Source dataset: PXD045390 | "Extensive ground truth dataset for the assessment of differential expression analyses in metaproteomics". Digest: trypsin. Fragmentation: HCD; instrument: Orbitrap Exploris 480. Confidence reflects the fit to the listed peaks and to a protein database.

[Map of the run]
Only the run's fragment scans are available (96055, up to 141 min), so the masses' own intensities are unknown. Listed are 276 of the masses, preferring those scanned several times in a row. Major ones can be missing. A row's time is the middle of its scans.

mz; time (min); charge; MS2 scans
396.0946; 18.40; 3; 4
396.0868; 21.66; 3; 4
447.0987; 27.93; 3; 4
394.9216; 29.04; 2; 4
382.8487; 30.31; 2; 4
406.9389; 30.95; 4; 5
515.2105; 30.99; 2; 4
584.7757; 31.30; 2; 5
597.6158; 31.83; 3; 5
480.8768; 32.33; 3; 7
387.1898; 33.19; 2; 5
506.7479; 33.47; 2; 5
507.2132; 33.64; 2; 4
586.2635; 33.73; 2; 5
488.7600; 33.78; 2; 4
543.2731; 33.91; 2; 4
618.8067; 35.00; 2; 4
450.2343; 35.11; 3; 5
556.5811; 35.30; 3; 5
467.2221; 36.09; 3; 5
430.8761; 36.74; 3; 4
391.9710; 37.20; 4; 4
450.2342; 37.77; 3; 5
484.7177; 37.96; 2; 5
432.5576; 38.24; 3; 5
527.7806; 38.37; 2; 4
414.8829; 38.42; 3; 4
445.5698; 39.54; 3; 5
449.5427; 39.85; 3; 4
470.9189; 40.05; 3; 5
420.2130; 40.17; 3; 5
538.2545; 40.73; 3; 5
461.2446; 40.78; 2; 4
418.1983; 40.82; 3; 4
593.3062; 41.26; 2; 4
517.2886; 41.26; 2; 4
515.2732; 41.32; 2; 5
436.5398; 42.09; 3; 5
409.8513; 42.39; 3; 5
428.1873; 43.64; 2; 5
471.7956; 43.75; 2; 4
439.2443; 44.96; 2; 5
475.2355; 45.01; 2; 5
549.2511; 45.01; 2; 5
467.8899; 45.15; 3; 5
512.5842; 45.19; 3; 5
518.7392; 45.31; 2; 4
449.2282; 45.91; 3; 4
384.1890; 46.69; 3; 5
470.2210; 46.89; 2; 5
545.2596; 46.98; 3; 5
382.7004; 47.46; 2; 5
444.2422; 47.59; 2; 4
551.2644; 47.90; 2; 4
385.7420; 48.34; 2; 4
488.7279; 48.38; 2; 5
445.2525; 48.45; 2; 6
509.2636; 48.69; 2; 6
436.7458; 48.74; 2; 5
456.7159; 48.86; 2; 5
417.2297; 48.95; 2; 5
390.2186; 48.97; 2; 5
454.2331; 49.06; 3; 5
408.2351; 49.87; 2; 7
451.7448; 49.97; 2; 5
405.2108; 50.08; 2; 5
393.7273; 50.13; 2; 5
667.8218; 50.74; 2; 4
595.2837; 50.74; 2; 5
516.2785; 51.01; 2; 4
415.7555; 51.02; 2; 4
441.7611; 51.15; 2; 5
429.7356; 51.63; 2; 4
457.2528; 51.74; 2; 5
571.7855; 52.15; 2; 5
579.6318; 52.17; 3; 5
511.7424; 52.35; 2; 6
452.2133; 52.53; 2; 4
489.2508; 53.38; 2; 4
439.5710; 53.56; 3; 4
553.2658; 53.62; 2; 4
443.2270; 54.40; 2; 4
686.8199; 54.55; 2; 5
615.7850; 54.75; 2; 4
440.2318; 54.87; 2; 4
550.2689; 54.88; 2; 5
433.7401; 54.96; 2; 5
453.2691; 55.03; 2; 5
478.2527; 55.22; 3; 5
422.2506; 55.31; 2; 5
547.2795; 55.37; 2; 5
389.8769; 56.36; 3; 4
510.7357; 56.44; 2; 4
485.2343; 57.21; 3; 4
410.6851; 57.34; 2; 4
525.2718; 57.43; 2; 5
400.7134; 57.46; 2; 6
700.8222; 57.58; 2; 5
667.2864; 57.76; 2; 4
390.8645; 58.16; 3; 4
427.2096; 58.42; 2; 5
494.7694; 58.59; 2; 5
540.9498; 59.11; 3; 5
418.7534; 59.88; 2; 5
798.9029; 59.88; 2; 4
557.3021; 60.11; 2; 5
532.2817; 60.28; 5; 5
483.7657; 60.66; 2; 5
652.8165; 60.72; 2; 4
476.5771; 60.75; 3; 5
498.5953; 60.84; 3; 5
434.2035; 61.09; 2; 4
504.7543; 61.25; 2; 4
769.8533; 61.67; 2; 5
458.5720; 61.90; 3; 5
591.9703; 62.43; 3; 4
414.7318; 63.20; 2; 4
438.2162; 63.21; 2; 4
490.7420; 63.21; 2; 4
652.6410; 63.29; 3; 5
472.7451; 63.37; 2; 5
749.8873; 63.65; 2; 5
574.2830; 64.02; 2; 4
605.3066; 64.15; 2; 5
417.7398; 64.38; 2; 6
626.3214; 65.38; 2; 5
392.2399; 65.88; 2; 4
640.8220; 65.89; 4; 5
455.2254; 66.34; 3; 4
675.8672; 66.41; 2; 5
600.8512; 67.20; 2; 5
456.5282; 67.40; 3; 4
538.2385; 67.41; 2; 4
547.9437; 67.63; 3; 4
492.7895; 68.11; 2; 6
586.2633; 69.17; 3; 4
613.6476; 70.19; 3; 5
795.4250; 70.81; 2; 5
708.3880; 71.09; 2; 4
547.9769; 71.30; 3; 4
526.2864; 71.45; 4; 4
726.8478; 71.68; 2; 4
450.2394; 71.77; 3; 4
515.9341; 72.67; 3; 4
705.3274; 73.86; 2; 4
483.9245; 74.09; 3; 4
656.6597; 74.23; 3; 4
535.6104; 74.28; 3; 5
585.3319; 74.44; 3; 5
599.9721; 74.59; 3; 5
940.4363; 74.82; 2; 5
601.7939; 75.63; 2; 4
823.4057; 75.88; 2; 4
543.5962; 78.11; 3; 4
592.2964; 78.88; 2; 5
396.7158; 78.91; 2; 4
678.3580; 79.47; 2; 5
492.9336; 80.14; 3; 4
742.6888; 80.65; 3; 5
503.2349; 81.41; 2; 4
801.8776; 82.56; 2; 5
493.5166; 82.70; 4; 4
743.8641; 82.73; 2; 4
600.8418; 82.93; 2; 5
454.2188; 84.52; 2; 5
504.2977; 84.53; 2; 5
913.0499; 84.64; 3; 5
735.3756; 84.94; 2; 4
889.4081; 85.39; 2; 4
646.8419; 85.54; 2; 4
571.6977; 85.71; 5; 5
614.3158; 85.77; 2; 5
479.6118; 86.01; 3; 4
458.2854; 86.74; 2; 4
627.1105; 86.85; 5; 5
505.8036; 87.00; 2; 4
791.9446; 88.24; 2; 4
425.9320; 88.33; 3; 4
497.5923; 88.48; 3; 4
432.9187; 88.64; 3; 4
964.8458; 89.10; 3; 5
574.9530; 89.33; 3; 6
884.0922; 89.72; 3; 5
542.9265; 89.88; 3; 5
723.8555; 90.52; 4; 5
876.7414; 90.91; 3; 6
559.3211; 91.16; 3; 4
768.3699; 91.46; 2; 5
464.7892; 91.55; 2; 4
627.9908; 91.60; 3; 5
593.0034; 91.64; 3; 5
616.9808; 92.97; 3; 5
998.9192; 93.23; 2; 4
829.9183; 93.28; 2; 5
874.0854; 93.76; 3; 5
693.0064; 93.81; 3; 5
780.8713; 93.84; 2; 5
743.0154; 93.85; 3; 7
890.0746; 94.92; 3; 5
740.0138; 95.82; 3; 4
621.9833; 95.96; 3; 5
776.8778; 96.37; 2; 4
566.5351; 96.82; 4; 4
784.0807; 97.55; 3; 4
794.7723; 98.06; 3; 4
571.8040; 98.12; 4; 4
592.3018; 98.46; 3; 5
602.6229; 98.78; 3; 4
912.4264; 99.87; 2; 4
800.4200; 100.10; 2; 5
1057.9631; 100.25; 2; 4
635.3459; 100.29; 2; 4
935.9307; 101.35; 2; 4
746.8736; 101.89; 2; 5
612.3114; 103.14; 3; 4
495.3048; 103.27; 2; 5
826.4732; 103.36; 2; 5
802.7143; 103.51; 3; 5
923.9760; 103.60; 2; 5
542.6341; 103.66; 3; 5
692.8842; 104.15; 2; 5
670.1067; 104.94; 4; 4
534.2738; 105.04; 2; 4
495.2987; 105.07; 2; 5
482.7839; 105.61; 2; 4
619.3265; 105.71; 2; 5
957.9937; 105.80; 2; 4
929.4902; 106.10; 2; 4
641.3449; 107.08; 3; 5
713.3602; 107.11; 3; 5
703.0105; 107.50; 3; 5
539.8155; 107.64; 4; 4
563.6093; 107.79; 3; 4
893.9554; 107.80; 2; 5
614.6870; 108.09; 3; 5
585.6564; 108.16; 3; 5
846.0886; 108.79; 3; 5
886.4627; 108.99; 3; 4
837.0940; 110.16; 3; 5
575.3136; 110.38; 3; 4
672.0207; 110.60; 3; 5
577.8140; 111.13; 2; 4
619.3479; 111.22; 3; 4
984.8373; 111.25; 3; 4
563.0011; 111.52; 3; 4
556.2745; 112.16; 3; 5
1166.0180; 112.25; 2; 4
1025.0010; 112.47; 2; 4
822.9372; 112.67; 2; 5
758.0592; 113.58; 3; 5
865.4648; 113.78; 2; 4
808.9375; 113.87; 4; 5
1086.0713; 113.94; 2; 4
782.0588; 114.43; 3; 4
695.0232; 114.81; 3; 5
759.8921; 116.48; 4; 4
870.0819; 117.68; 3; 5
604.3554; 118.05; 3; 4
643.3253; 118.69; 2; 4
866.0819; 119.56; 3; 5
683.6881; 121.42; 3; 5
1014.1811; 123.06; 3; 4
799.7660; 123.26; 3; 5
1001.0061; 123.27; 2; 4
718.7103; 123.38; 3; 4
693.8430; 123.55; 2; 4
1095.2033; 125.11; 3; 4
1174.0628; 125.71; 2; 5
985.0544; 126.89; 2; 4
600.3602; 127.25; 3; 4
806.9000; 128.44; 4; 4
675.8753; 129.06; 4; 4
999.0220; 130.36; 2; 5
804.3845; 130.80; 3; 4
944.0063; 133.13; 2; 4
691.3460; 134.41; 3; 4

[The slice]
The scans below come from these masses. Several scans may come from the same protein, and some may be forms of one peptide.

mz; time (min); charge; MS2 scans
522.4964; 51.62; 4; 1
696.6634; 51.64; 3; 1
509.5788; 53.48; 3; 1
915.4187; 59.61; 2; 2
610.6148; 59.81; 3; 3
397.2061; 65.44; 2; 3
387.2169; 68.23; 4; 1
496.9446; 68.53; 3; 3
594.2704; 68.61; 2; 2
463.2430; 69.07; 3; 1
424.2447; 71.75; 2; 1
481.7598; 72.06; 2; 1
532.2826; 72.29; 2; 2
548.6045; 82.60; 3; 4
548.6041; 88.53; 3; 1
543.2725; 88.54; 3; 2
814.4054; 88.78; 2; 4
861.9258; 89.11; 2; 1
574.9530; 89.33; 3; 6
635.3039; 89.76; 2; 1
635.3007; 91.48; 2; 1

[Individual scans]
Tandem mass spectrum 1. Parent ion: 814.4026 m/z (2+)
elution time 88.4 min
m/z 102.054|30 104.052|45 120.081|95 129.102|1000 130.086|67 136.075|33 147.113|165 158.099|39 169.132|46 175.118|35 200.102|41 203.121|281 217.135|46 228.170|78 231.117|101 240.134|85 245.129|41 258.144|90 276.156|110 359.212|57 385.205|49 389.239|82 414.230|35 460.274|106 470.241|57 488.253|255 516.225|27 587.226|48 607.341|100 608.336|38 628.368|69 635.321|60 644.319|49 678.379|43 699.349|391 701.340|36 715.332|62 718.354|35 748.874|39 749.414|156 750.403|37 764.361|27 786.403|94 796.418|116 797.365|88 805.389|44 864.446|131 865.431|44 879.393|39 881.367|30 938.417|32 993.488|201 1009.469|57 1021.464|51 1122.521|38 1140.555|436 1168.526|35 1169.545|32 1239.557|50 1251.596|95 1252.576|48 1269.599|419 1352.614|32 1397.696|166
Annotated peaks:
- imm E, 102.054
- imm M, 104.052
- imm F, 120.081
- y1-H2O, 129.102
- y1-NH3, 130.086
- y1, 147.113
- a2, 203.121
- internal-VK, 228.170
- b2, 231.117
- y2-H2O, 258.144
- y2, 276.156
- b3, 359.212
- y3, 389.239
- y4, 460.274
- b4-H2O, 470.241
- b4, 488.253
- y5, 607.341
- b5, 635.321
- y6, 678.379
- y12^2, 699.349
- y13^2, 748.874
- y7, 749.414
- b6, 764.361
- precursor-H2O^2, 805.389
- y8, 864.446
- b7, 879.393
- y9, 993.488
- b9, 1021.464
- y10, 1140.555
- b10, 1168.526
- b11, 1239.557
- y11-H2O, 1251.596
- y11-NH3, 1252.576
- y11, 1269.599
- y12, 1397.696
Interpretation: MVKEFEDAAFALEK 99%

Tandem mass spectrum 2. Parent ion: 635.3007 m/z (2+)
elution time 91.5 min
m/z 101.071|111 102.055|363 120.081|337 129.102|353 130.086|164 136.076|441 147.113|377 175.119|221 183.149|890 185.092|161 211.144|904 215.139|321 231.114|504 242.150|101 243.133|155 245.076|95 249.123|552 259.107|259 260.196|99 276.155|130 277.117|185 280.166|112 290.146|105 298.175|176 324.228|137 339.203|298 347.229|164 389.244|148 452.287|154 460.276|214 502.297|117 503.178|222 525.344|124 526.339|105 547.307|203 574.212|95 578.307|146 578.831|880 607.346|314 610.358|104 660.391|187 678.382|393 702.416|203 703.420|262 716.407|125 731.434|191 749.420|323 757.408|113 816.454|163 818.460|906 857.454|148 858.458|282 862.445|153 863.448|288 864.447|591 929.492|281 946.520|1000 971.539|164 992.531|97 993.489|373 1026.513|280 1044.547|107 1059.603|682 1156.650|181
Relative to scan 1, the neutral mass is about 358.20 Da lighter. The peaks in common include scan 1's y2, y3, y4, y5, y6, y7, y8 and y9. Moved by the same mass: that scan's b5 to 277.117 (b2 here).
Annotated peaks:
- a1, 102.055
- imm F, 120.081
- y1-H2O, 129.102
- y1-NH3, 130.086
- y1, 147.113
- a2, 249.123
- b2-H2O, 259.107
- y2, 276.155
- b2, 277.117
- y3, 389.244
- y4, 460.276
- b4-H2O, 503.178
- b5-H2O, 574.212
- y5, 607.346
- y6, 678.382
- y7, 749.420
- y8, 864.447
- y9, 993.489
Interpretation: EFEDAAFALEK 99%

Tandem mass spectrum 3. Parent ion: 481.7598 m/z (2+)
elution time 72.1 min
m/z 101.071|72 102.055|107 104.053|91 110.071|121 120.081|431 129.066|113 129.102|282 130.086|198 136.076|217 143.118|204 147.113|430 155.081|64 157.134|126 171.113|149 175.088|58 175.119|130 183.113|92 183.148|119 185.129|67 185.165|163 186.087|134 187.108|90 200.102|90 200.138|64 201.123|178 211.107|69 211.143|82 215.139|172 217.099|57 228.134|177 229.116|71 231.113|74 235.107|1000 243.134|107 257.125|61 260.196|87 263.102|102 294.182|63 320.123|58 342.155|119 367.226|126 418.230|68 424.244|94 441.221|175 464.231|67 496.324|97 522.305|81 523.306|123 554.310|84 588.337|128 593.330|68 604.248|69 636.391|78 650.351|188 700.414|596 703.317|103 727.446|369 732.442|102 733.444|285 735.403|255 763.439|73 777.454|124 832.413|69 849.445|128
Annotated peaks:
- imm H, 110.071
- imm F, 120.081
- y1-H2O, 129.102
- y1-NH3, 130.086
- y1, 147.113
- a2, 235.107
- y2, 260.196
- b2, 263.102
- b3, 320.123
- internal-GFH, 342.155
- y7^2, 424.244
- internal-GFHV, 441.221
- y4, 496.324
- b5, 604.248
- y6, 700.414
- b6, 703.317
Interpretation: DFGFHVIK 99%

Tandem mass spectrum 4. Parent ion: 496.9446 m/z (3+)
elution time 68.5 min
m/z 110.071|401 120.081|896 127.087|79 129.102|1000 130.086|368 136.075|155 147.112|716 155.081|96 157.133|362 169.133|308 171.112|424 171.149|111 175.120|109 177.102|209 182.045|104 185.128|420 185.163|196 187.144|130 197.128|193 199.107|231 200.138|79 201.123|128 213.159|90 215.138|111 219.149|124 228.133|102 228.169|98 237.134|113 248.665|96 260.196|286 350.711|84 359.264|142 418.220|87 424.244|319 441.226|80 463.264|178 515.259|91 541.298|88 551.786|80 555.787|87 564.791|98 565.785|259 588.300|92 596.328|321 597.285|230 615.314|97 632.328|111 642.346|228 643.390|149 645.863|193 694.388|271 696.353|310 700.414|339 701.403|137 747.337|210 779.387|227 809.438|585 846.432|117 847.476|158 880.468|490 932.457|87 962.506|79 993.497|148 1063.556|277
Relative to scan 3, the neutral mass is about 526.31 Da heavier. Recurring here: that scan's y1, y2, y6 and y7^2. Moved by the same mass: scan 3's b3 to 846.432 (b8 here).
Annotated peaks:
- imm H, 110.071
- imm F, 120.081
- y1-H2O, 129.102
- y1-NH3, 130.086
- y1, 147.112
- internal-PV-CO, 169.133
- a2, 171.112
- internal-VI-CO, 185.163
- internal-PV, 197.128
- b2, 199.107
- internal-VI, 213.159
- internal-VK, 228.169
- internal-HV, 237.134
- y4^2, 248.665
- y2, 260.196
- y6^2, 350.711
- y3, 359.264
- y7^2, 424.244
- internal-GFHV, 441.226
- y12^3, 463.264
- internal-PVKTD, 541.298
- b10^2, 565.785
- y10^2, 596.328
- b11^2, 615.314
- b6, 642.346
- y5, 643.390
- y11^2, 645.863
- y12^2, 694.388
- y6, 700.414
- b8, 846.432
- y7, 847.476
- y8, 962.506
- b9, 993.497
- y9, 1063.556
Interpretation: TPVKTDFGFHVIK 99%

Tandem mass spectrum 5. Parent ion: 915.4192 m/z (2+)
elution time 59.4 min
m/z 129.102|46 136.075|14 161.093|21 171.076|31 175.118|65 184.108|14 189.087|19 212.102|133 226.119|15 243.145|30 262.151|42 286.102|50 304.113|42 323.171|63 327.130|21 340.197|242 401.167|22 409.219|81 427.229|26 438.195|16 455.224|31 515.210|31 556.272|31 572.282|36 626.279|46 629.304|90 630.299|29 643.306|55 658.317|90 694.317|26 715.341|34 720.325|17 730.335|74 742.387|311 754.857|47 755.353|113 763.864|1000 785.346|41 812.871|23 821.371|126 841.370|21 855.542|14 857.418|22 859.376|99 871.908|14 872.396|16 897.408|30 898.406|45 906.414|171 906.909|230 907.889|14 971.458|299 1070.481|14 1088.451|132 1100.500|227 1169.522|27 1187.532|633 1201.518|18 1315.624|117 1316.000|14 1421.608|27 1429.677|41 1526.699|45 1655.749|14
Annotated peaks:
- imm Y, 136.075
- a2, 161.093
- b2-H2O, 171.076
- y1, 175.118
- internal-PN-CO, 184.108
- b2, 189.087
- internal-PN, 212.102
- internal-NK, 243.145
- y2, 262.151
- b3-H2O, 286.102
- b3, 304.113
- internal-DPN, 327.130
- internal-PNK, 340.197
- b4, 401.167
- y3, 409.219
- internal-PNKS, 427.229
- internal-DPNK, 455.224
- b5, 515.210
- internal-PNKSE, 556.272
- y4, 572.282
- b6-NH3, 626.279
- y5, 629.304
- b6, 643.306
- y12^2, 658.317
- y13^2, 715.341
- b7, 730.335
- y6, 742.387
- y14-H2O^2, 754.857
- y14-NH3^2, 755.353
- y14^2, 763.864
- y15-NH3^2, 812.871
- y15^2, 821.371
- b8-H2O, 841.370
- y7, 857.418
- b8, 859.376
- y16^2, 871.908
- y8-NH3, 897.408
- precursor-H2O^2, 906.414
- precursor-NH3^2, 906.909
- y9, 971.458
- b11, 1088.451
- y10, 1100.500
- y11-H2O, 1169.522
- y11, 1187.532
- b12, 1201.518
- y12, 1315.624
- b14, 1421.608
- y13, 1429.677
Interpretation: STDPNKSEGGDLGYFSR 99%

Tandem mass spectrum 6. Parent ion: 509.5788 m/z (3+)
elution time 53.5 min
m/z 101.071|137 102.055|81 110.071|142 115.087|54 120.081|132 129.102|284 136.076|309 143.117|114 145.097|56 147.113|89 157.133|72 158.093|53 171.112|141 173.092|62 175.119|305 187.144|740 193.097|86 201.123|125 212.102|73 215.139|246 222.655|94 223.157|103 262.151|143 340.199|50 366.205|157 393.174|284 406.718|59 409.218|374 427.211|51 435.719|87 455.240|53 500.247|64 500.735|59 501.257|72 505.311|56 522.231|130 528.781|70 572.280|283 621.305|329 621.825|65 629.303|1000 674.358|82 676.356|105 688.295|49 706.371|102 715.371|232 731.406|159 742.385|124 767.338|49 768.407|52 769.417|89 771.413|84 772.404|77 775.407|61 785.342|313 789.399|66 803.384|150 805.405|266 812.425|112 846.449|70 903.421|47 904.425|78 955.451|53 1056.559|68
Relative to scan 5, the neutral mass is about 303.11 Da lighter. Recurring here: that scan's y1, y2, y3, y4, y5 and y6. Shifted by that mass: scan 5's b5 to 212.102 (b2 here), b6 to 340.199 (b3 here), b11 to 785.342 (b8 here).
Annotated peaks:
- imm E, 102.055
- imm F, 120.081
- imm Y, 136.076
- y1-NH3, 158.093
- y1, 175.119
- b2, 212.102
- y2, 262.151
- b3, 340.199
- b8^2, 393.174
- y3, 409.218
- y4, 572.280
- y5, 629.303
- y6, 742.385
- b8-H2O, 767.338
- b8, 785.342
- b10, 955.451
Interpretation: PNKSEGGDLGYFSR 99%

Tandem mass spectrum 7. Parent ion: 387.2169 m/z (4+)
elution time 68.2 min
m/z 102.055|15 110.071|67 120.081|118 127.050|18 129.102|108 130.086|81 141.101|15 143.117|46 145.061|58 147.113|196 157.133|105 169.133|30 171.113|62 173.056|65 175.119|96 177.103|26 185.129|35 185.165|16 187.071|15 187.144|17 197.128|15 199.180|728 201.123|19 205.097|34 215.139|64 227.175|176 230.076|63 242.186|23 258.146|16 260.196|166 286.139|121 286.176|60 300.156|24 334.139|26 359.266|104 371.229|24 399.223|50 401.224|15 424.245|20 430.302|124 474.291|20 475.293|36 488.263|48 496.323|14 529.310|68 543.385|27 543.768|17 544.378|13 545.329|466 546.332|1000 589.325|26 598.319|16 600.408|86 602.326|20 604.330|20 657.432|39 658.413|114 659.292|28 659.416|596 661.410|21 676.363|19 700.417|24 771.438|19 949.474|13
Relative to scan 4, this peptide measures about 57.03 Da heavier. Recurring here: that scan's y1, y2, y3, y6 and y7^2.
Annotated peaks:
- imm H, 110.071
- imm F, 120.081
- y1-H2O, 129.102
- y1-NH3, 130.086
- y1, 147.113
- a2, 171.113
- y5^3, 215.139
- y2-H2O, 242.186
- y2, 260.196
- y3, 359.266
- y7^2, 424.245
- y4, 496.323
- y6, 700.417
Interpretation: TPVK[Carbamidomethyl]TDFGFHVIK 65%

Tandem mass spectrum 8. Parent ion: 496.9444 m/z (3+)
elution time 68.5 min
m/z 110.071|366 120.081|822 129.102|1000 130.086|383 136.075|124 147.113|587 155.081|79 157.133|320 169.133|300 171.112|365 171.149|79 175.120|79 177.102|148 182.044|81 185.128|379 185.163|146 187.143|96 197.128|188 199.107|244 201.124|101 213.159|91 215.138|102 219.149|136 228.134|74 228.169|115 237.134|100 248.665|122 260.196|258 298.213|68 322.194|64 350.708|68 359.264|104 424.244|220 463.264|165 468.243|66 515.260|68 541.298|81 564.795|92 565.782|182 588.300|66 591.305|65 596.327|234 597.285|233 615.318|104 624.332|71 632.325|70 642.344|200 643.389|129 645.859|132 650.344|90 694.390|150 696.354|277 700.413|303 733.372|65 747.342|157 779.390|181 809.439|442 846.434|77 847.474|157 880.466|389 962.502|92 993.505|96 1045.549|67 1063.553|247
The same precursor as scan 4 and at about the same time. Shared peaks include that scan's y7, y7^2, y8, y9, y10^2, y11^2, y12^2 and y12^3.
Annotated peaks:
- imm H, 110.071
- imm F, 120.081
- y1-H2O, 129.102
- y1-NH3, 130.086
- y1, 147.113
- internal-PV-CO, 169.133
- a2, 171.112
- internal-VI-CO, 185.163
- internal-PV, 197.128
- b2, 199.107
- internal-VI, 213.159
- internal-VK, 228.169
- internal-HV, 237.134
- y4^2, 248.665
- y2, 260.196
- y5^2, 322.194
- y6^2, 350.708
- y3, 359.264
- y7^2, 424.244
- y12^3, 463.264
- internal-PVKTD, 541.298
- b10^2, 565.782
- y10^2, 596.327
- b11^2, 615.318
- b6-H2O, 624.332
- b6, 642.344
- y5, 643.389
- y11^2, 645.859
- y12^2, 694.390
- y6, 700.413
- b8, 846.434
- y7, 847.474
- y8, 962.502
- b9, 993.505
- y9-H2O, 1045.549
- y9, 1063.553
Interpretation: TPVKTDFGFHVIK 99%
Likely co-fragmented peptide: IALVEAYSK (2+, m/z 497.29): b2 185.128, b3 298.213, y4 468.243, y5 597.285, y6 696.354, y7 809.439

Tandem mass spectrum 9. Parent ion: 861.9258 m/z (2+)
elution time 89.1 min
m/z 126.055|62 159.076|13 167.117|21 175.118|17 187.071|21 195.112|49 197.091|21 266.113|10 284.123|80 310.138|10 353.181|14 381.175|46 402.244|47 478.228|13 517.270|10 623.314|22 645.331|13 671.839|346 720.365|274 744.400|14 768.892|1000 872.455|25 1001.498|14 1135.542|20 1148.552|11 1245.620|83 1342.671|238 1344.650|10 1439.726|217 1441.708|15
Annotated peaks:
- a2, 159.076
- internal-PP-CO, 167.117
- y1, 175.118
- b2, 187.071
- internal-PP, 195.112
- b3-H2O, 266.113
- b3, 284.123
- a4, 353.181
- b4, 381.175
- y3, 402.244
- b5, 478.228
- y4, 517.270
- y10^2, 623.314
- y5, 645.331
- y11^2, 671.839
- y12^2, 720.365
- y6, 744.400
- y13^2, 768.892
- y7, 872.455
- y8, 1001.498
- y10, 1245.620
- y11, 1342.671
- y12, 1439.726
Interpretation: DAPPPPFEQVQDQVR 99%

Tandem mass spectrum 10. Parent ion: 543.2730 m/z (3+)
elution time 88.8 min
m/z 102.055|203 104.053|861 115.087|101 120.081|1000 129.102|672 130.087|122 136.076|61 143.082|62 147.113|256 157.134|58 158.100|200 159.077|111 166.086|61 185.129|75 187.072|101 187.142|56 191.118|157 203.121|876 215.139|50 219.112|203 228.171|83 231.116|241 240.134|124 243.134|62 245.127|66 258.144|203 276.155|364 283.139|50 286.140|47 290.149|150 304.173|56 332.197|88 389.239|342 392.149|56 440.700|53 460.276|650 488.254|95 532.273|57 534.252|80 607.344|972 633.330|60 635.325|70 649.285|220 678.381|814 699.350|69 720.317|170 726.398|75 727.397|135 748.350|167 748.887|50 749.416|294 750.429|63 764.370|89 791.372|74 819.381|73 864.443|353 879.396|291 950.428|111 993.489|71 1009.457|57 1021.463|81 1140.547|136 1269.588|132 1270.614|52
Same neutral mass as scan 1, in a different charge state and at about the same time. The peaks in common include scan 1's y6, y7, y8, y9, y10, y11, y12^2 and y13^2.
Annotated peaks:
- imm E, 102.055
- imm M, 104.053
- internal-AA-CO, 115.087
- imm F, 120.081
- y1-H2O, 129.102
- y1-NH3, 130.087
- internal-AA, 143.082
- y1, 147.113
- internal-AL-CO, 157.134
- internal-DA-CO, 159.077
- internal-AL, 185.129
- internal-DA, 187.072
- internal-AF-CO, 191.118
- a2, 203.121
- internal-LE-CO, 215.139
- internal-AF, 219.112
- internal-VK, 228.171
- b2, 231.116
- internal-LE, 243.134
- y2-H2O, 258.144
- y2, 276.155
- internal-AAF, 290.149
- y5^2, 304.173
- internal-FAL, 332.197
- y3, 389.239
- y4, 460.276
- b4, 488.254
- internal-KEFE, 534.252
- y5, 607.344
- b5, 635.325
- y6, 678.381
- y12^2, 699.350
- y13^2, 748.887
- y7, 749.416
- b6, 764.370
- y8, 864.443
- b7, 879.396
- b8, 950.428
- y9, 993.489
- b9, 1021.463
- y10, 1140.547
- y11, 1269.588
Interpretation: MVKEFEDAAFALEK 99%

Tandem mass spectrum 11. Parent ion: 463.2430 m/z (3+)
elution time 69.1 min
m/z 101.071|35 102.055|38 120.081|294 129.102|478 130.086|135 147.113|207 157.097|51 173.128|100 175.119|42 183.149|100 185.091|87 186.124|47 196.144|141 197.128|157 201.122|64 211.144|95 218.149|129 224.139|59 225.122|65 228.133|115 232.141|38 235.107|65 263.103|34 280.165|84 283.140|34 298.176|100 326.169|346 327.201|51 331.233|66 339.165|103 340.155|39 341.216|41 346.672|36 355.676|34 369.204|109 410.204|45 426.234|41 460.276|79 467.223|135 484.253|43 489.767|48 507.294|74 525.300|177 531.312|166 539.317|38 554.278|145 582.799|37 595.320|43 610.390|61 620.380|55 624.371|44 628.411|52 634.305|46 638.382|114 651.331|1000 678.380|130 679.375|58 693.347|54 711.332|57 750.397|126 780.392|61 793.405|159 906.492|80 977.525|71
Annotated peaks:
- a1, 101.071
- imm E, 102.055
- imm F, 120.081
- y1-H2O, 129.102
- y1-NH3, 130.086
- y1, 147.113
- y2-NH3, 201.122
- y2, 218.149
- b2-H2O, 224.139
- b2-NH3, 225.122
- y3, 331.233
- b3, 339.165
- b7-H2O^2, 346.672
- b7^2, 355.676
- b4, 410.204
- y4, 460.276
- b5, 467.223
- y9^2, 489.767
- y5, 531.312
- b6, 595.320
- y6, 678.380
- y7, 793.405
Interpretation: QLD[Dehydrated]AGKDFAELAK 75%

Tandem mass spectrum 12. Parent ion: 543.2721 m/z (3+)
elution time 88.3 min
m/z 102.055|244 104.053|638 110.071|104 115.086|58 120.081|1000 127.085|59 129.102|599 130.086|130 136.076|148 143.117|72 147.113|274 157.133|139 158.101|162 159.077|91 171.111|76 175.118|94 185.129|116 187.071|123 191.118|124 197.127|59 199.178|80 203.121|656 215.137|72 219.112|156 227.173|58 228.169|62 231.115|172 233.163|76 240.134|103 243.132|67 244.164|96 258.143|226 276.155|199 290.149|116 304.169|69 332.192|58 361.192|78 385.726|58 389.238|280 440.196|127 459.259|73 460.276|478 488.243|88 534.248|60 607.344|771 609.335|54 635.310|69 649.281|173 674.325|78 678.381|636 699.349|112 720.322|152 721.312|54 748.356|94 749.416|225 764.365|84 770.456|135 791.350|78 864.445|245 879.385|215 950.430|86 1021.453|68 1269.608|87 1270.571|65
Same precursor as scan 10 and at about the same time. Recurring here: scan 10's y3, y4, y5, y6, y7, y8, y11 and y12^2.
Annotated peaks:
- imm E, 102.055
- imm M, 104.053
- imm F, 120.081
- y1-H2O, 129.102
- y1-NH3, 130.086
- y1, 147.113
- internal-AL-CO, 157.133
- internal-DA-CO, 159.077
- internal-AL, 185.129
- internal-DA, 187.071
- internal-AF-CO, 191.118
- a2, 203.121
- internal-LE-CO, 215.137
- internal-AF, 219.112
- internal-VK, 228.169
- b2, 231.115
- internal-LE, 243.132
- y2-H2O, 258.143
- y2, 276.155
- internal-AAF, 290.149
- y3, 389.238
- b7^2, 440.196
- y4, 460.276
- y9-H2O^2, 488.243
- y5, 607.344
- y6, 678.381
- y12^2, 699.349
- y7, 749.416
- b6, 764.365
- y8, 864.445
- b7, 879.385
- b8, 950.430
- b9, 1021.453
- y11, 1269.608
Interpretation: MVKEFEDAAFALEK 99%

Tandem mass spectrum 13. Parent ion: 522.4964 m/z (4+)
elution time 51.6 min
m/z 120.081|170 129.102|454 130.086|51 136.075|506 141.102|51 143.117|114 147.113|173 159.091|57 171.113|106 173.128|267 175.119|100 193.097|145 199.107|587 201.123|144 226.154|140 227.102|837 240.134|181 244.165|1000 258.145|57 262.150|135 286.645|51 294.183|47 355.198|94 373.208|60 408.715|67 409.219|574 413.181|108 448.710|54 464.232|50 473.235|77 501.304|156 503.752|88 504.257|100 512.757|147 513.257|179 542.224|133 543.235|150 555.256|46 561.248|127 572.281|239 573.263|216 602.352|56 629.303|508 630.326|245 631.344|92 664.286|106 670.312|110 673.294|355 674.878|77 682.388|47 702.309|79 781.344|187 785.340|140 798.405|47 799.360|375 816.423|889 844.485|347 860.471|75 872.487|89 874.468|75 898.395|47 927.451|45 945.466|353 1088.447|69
Compared with scan 5, this peptide measures about 257.13 Da heavier. Shared peaks include scan 5's y1, y2, y3, y4 and y5. Moved by the same mass: that scan's b3 to 561.248 (b5 here).
Annotated peaks:
- imm F, 120.081
- imm Y, 136.075
- y1, 175.119
- b2-H2O, 240.134
- b2, 258.145
- y2, 262.150
- y4^2, 286.645
- y3, 409.219
- b5-H2O, 543.235
- y4-NH3, 555.256
- b5, 561.248
- y4, 572.281
- y5, 629.303
- b13-H2O^2, 664.286
- b13^2, 673.294
Interpretation: EKSTDPNKSEGGDLGYFSR 90%

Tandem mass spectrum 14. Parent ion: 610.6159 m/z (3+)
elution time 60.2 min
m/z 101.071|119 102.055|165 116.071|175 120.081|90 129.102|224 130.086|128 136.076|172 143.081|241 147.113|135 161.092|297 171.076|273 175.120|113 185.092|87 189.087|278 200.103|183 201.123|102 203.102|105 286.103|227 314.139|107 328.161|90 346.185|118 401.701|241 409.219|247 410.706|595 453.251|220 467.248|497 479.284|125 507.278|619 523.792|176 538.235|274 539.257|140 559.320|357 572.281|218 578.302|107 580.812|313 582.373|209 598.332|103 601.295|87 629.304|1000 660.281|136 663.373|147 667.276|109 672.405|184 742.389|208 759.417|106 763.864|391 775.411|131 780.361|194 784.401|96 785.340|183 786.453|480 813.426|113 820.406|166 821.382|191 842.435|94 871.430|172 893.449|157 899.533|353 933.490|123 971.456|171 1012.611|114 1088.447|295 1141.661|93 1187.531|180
The same neutral mass as scan 5, in a different charge state. Shared peaks include that scan's y3, y4, y5, y6, y9, y11, y14^2 and y15^2.
Annotated peaks:
- imm E, 102.055
- imm F, 120.081
- imm Y, 136.076
- a2, 161.092
- b2-H2O, 171.076
- y1, 175.120
- b2, 189.087
- b3-H2O, 286.103
- y3, 409.219
- y4, 572.281
- y5, 629.304
- y6, 742.389
- y14^2, 763.864
- y15^2, 821.382
- y9, 971.456
- b11, 1088.447
- y11, 1187.531
Interpretation: STDPNKSEGGDLGYFSR 99%
Likely co-fragmented peptide: RVNHPSEILNIGQQVK (3+, m/z 611.34): y1 147.113, b4 507.278, y5 559.320, y6 672.405, b7 820.406, y8 899.533, b8 933.490, y9 1012.611, y10 1141.661

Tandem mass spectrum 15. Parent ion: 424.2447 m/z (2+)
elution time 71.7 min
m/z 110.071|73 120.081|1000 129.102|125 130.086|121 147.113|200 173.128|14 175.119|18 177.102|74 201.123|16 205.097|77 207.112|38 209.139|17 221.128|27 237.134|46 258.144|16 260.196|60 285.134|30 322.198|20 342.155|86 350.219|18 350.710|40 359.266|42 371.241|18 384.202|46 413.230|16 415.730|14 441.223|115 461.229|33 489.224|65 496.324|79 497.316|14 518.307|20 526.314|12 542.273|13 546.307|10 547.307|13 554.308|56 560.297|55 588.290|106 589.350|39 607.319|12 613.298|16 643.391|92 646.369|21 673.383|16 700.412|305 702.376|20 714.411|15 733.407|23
Relative to scan 3, this peptide measures about 115.03 Da lighter. The peaks in common include that scan's y1, y2, y4 and y6. Shifted by that mass: scan 3's b3 to 205.097 (b2 here), b5 to 489.224 (b4 here), b6 to 588.290 (b5 here).
Annotated peaks:
- imm H, 110.071
- imm F, 120.081
- y1-H2O, 129.102
- y1-NH3, 130.086
- y1, 147.113
- a2, 177.102
- b2, 205.097
- internal-HV-CO, 209.139
- internal-HV, 237.134
- y2, 260.196
- internal-FH, 285.134
- y5^2, 322.198
- internal-GFH, 342.155
- internal-HVI, 350.219
- y6^2, 350.710
- y3, 359.266
- internal-FHV, 384.202
- precursor-NH3^2, 415.730
- internal-GFHV, 441.223
- a4, 461.229
- b4, 489.224
- y4, 496.324
- a5, 560.297
- b5, 588.290
- y5, 643.391
- y6, 700.412
Interpretation: FGFHVIK 99%

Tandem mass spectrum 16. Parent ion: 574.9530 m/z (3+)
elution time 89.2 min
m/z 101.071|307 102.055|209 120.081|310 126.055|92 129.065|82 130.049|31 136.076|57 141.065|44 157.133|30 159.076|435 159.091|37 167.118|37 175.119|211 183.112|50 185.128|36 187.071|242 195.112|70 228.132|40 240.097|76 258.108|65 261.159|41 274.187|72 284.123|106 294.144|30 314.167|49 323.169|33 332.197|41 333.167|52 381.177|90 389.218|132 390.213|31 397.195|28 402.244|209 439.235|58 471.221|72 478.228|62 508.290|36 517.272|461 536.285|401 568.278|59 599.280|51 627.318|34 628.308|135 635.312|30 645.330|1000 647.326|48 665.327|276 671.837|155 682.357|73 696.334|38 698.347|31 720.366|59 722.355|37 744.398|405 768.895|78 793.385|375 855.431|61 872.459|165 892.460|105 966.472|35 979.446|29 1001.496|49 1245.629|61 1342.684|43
The same neutral mass as scan 9, in a different charge state and at about the same time. Shared peaks include that scan's y6, y7, y8, y10, y11, y11^2, y12^2 and y13^2.
Annotated peaks:
- imm Q, 101.071
- imm E, 102.055
- imm F, 120.081
- a2, 159.076
- internal-PP-CO, 167.118
- y1, 175.119
- b2, 187.071
- internal-PP, 195.112
- internal-QV, 228.132
- internal-EQ-H2O, 240.097
- internal-EQ, 258.108
- y2, 274.187
- b3, 284.123
- y5-H2O^2, 314.167
- y5^2, 323.169
- b4, 381.177
- internal-PPPP, 389.218
- y3, 402.244
- internal-PPPF, 439.235
- internal-PPFE, 471.221
- b5, 478.228
- y4, 517.272
- internal-PPPPF, 536.285
- internal-PPPFE, 568.278
- internal-PPFEQ, 599.280
- y5-H2O, 627.318
- y5-NH3, 628.308
- y5, 645.330
- internal-PPPPFE, 665.327
- y11^2, 671.837
- internal-PPPFEQ, 696.334
- internal-PPFEQV, 698.347
- y12^2, 720.366
- b7, 722.355
- y6, 744.398
- y13^2, 768.895
- y7-NH3, 855.431
- y7, 872.459
- b9, 979.446
- y8, 1001.496
- y10, 1245.629
- y11, 1342.684
Interpretation: DAPPPPFEQVQDQVR 99%

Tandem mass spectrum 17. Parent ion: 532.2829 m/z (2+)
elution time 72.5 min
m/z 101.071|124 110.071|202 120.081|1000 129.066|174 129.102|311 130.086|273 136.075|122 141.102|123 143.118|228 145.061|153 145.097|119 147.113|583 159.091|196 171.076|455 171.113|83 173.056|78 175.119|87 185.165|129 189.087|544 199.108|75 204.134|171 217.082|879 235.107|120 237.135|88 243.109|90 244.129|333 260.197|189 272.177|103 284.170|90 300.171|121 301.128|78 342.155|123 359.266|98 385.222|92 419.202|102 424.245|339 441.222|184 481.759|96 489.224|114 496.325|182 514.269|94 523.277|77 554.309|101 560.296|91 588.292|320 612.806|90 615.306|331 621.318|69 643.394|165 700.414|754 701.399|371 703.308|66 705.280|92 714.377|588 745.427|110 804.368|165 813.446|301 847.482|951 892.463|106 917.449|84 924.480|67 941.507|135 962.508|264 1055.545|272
Compared with scan 3, this peptide measures about 101.05 Da heavier. The peaks in common include that scan's y1, y2, y4, y6 and y7^2. Shifted by that mass: that scan's b6 to 804.368 (b7 here).
Annotated peaks:
- imm H, 110.071
- imm F, 120.081
- y1-H2O, 129.102
- y1-NH3, 130.086
- y1, 147.113
- a2, 189.087
- b2, 217.082
- internal-HV, 237.135
- y2, 260.197
- internal-GFH, 342.155
- y3, 359.266
- y7^2, 424.245
- internal-GFHV, 441.222
- y8^2, 481.759
- internal-FGFH, 489.224
- y4, 496.325
- precursor-H2O^2, 523.277
- y5, 643.394
- y6, 700.414
- b7, 804.368
- y7, 847.482
- b8, 917.449
- y8, 962.508
Interpretation: TDFGFHVIK 99%
Likely co-fragmented peptide: SGVLWNQVVTETHK (3+, m/z 533.28): b2 145.061, b3 244.129, y2 284.170, y3 385.222, y5 615.306, y6 714.377, y7 813.446, y8 941.507, y9 1055.545

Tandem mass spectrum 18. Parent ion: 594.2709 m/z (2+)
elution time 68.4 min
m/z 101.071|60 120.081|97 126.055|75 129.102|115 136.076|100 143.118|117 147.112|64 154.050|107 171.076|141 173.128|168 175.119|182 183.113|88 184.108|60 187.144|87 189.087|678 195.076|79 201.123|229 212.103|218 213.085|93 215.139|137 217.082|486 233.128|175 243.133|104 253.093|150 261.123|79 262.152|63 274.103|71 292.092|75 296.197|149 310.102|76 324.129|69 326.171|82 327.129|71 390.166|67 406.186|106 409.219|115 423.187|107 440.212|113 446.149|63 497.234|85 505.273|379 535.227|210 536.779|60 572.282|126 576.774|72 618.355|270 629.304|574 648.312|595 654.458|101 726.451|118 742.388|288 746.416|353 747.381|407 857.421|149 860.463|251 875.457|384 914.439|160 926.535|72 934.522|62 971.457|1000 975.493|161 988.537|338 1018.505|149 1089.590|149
Compared with scan 6, the neutral mass is about 339.19 Da lighter. Recurring here: scan 6's y1, y2, y3, y4, y5 and y6. Moved by the same mass: that scan's b8 to 446.149 (b5 here).
Annotated peaks:
- imm F, 120.081
- imm Y, 136.076
- y1, 175.119
- a2, 189.087
- b2, 217.082
- y2, 262.152
- b3, 274.103
- y3, 409.219
- b5, 446.149
- y4, 572.282
- y5, 629.304
- y6, 742.388
- y7, 857.421
- y8, 914.439
- y9, 971.457
Interpretation: SEGGDLGYFSR 99%
Likely co-fragmented peptide: NPDLVIEAC[Carbamidomethyl]R (2+, m/z 593.80): b2 212.103, b3 327.129, y3 406.186, b4 440.212, y4 535.227, y5 648.312, y6 747.381, y7 860.463, y8 975.493

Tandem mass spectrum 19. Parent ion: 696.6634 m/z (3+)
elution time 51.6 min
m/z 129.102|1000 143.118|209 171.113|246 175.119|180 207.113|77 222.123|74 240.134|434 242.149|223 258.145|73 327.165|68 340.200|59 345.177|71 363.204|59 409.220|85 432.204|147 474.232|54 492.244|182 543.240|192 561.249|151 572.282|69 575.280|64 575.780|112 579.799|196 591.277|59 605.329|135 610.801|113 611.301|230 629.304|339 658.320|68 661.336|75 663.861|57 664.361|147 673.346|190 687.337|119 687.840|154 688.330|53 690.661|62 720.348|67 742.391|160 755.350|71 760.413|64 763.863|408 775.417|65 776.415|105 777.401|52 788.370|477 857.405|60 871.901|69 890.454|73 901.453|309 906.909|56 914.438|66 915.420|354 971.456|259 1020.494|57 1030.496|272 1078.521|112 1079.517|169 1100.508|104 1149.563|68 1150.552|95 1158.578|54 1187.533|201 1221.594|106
Annotated peaks:
- y1, 175.119
- b2-H2O, 240.134
- b2, 258.145
- b3-H2O, 327.165
- internal-PNK, 340.200
- b3, 345.177
- y3, 409.220
- b5-H2O, 543.240
- b5, 561.249
- y4, 572.282
- y5, 629.304
- y12^2, 658.320
- y6, 742.391
- y14-NH3^2, 755.350
- y14^2, 763.863
- y16^2, 871.901
- y17-NH3^2, 906.909
- y8, 914.438
- y17^2, 915.420
- y9, 971.456
- y10, 1100.508
- y11, 1187.533
Interpretation: EKSTDPNKSEGGDLGYFSR selected as M+1 99%

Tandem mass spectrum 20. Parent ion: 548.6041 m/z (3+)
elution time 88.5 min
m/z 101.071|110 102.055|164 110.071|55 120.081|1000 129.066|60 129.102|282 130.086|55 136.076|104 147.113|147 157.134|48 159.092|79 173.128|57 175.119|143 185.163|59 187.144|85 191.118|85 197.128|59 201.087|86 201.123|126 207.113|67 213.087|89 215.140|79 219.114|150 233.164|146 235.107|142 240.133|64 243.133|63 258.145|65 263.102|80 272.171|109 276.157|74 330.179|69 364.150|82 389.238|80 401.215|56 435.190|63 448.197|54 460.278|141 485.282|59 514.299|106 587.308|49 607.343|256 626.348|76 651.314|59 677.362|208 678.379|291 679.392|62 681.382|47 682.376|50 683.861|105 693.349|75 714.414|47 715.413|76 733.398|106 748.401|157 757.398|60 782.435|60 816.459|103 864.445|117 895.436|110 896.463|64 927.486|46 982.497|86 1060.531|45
Compared with scan 10, this peptide measures about 15.99 Da heavier. Shared peaks include scan 10's y1, y2, y3, y4, y5, y6 and y8. Moved by the same mass: that scan's b5 to 651.314.
Annotated peaks:
- imm E, 102.055
- imm F, 120.081
- y1-H2O, 129.102
- y1-NH3, 130.086
- y1, 147.113
- a2, 219.114
- y2-H2O, 258.145
- y2, 276.157
- y3, 389.238
- b7^2, 448.197
- y4, 460.278
- y5, 607.343
- b5, 651.314
- y6, 678.379
- y8, 864.445
Interpretation: M[Oxidation]VKEFEDAAFALEK 99%
Likely co-fragmented peptide: LSFAYIEPR (2+, m/z 548.30): y1 175.119, b2 201.123, y2 272.171, y3 401.215, y4 514.299, y5 677.362, y6 748.401, y8 982.497

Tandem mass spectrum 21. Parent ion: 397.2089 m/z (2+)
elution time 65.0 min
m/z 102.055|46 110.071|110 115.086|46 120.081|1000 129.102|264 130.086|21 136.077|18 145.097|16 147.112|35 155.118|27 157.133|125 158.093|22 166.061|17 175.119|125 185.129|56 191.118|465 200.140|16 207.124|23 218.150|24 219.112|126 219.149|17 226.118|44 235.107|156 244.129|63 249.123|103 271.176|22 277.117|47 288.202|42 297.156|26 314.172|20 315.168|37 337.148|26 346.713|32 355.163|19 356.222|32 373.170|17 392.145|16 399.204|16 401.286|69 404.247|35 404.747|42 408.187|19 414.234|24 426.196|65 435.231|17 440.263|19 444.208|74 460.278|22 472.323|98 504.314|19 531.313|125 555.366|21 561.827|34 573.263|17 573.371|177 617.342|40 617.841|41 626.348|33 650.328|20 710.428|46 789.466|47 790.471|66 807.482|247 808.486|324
Annotated peaks:
- imm E, 102.055
- imm F, 120.081
- y1-H2O, 129.102
- y1-NH3, 130.086
- y1, 147.112
- y2-H2O, 200.140
- y2, 218.150
- a2, 235.107
- internal-AEL, 314.172
- y4, 460.278
- y5, 531.313
Interpretation: DFAELAK 90%
Likely co-fragmented peptide: IAFEDKAPHTALLR (4+, m/z 396.22): y1 175.119, b2 185.129, y2 288.202, y3 401.286, y4 472.323, y5 573.371, y6 710.428, y7 807.482

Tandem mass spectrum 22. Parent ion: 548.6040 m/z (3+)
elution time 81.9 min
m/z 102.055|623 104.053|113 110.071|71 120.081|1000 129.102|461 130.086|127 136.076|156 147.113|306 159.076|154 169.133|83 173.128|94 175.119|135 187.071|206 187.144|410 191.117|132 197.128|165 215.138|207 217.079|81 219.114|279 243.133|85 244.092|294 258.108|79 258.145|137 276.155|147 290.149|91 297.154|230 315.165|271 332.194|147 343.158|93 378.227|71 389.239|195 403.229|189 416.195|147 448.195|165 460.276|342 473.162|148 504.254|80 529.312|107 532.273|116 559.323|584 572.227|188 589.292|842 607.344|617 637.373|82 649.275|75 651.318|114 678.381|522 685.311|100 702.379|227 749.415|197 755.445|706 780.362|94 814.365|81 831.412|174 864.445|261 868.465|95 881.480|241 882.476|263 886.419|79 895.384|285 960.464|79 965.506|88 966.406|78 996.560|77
Same precursor as scan 20, but 7 min earlier. The peaks in common include that scan's b7^2, y1, y2, y3, y4, y5, y6 and y8.
Annotated peaks:
- imm E, 102.055
- imm M, 104.053
- imm F, 120.081
- y1-H2O, 129.102
- y1-NH3, 130.086
- y1, 147.113
- a2, 219.114
- internal-DAA, 258.108
- y2-H2O, 258.145
- y2, 276.155
- internal-AAF, 290.149
- internal-FAL, 332.194
- y3, 389.239
- b7^2, 448.195
- y4, 460.276
- y5, 607.344
- b5, 651.318
- y6, 678.381
- y7, 749.415
- b6, 780.362
- y8, 864.445
- b7, 895.384
Interpretation: M[Oxidation]VKEFEDAAFALEK 99%
Likely co-fragmented peptide: ADGVPVPPAFK (2+, m/z 549.30): b2 187.071, b3 244.092, b4 343.158, y5 559.323, y7 755.445

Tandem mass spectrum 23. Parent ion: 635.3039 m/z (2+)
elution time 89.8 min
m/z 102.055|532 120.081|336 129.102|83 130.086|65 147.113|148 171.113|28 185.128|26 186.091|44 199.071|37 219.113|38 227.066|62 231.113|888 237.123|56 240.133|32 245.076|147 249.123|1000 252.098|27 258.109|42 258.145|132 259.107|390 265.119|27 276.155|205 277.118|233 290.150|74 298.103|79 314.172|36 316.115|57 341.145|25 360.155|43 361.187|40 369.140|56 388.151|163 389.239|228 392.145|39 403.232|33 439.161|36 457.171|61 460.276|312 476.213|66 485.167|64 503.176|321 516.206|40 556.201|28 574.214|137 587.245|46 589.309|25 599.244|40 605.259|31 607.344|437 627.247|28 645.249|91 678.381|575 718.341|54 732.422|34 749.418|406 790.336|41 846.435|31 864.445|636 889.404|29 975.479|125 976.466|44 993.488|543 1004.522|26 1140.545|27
Same precursor as scan 2, but 2 min earlier. The peaks in common include that scan's y2, y3, y4, y5, y6, y7, y8 and y9.
Annotated peaks:
- a1, 102.055
- imm F, 120.081
- y1-H2O, 129.102
- y1-NH3, 130.086
- y1, 147.113
- internal-AL, 185.128
- internal-AF, 219.113
- internal-ED-H2O, 227.066
- internal-ED, 245.076
- a2, 249.123
- internal-DAA, 258.109
- y2-H2O, 258.145
- b2-H2O, 259.107
- y2, 276.155
- b2, 277.118
- internal-AAF, 290.150
- internal-EDA-H2O, 298.103
- internal-ALE, 314.172
- internal-EDA, 316.115
- internal-AAFA, 361.187
- b3-H2O, 388.151
- y3, 389.239
- internal-FED, 392.145
- internal-AFAL, 403.232
- y4, 460.276
- b4-H2O, 503.176
- b5-H2O, 574.214
- y5, 607.344
- b6-H2O, 645.249
- y6, 678.381
- y7, 749.418
- y8-H2O, 846.435
- y8, 864.445
- y9-H2O, 975.479
- y9-NH3, 976.466
- y9, 993.488
Interpretation: EFEDAAFALEK 99%

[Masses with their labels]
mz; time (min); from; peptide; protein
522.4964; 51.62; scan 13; EKSTDPNKSEGGDLGYFSR; Parvulin-like PPIase (Q1MB98)
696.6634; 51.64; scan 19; EKSTDPNKSEGGDLGYFSR selected as M+1; Parvulin-like PPIase (Q1MB98)
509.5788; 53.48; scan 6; PNKSEGGDLGYFSR; Parvulin-like PPIase (Q1MB98)
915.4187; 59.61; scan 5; STDPNKSEGGDLGYFSR; Parvulin-like PPIase (Q1MB98)
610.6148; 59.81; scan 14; STDPNKSEGGDLGYFSR; Parvulin-like PPIase (Q1MB98)
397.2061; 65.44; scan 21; DFAELAK; Parvulin-like PPIase (Q1MB98)
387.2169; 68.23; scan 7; TPVK[Carbamidomethyl]TDFGFHVIK (uncertain); Parvulin-like PPIase (Q1MB98), if the peptide is right
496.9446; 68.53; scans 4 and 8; TPVKTDFGFHVIK; Parvulin-like PPIase (Q1MB98)
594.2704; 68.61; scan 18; SEGGDLGYFSR; Parvulin-like PPIase (Q1MB98)
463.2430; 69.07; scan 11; QLD[Dehydrated]AGKDFAELAK (uncertain); Parvulin-like PPIase (Q1MB98), if the peptide is right
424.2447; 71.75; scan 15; FGFHVIK; Parvulin-like PPIase (Q1MB98)
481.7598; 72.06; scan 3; DFGFHVIK; Parvulin-like PPIase (Q1MB98)
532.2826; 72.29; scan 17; TDFGFHVIK; Parvulin-like PPIase (Q1MB98)
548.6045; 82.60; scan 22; M[Oxidation]VKEFEDAAFALEK; Parvulin-like PPIase (Q1MB98)
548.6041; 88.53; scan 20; M[Oxidation]VKEFEDAAFALEK; Parvulin-like PPIase (Q1MB98)
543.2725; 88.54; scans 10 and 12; MVKEFEDAAFALEK; Parvulin-like PPIase (Q1MB98)
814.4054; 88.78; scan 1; MVKEFEDAAFALEK; Parvulin-like PPIase (Q1MB98)
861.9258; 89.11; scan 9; DAPPPPFEQVQDQVR; Parvulin-like PPIase (Q1MB98)
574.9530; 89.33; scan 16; DAPPPPFEQVQDQVR; Parvulin-like PPIase (Q1MB98)
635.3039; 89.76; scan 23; EFEDAAFALEK; Parvulin-like PPIase (Q1MB98)
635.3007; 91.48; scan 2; EFEDAAFALEK; Parvulin-like PPIase (Q1MB98)

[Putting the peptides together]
- Scans 1, 2, 3, 4, 5, 6, 8, 9, 10, 12, 13, 14, 15, 16, 17, 18, 19, 20, 21, 22 and 23: 12 peptides of Parvulin-like PPIase (RL4297, Q1MB98, Rhizobium johnstonii). These scans cover residues 162-187, 190-203, 209-221 and 227-241 of its 293 residues. Scans 7 and 11 may belong here too.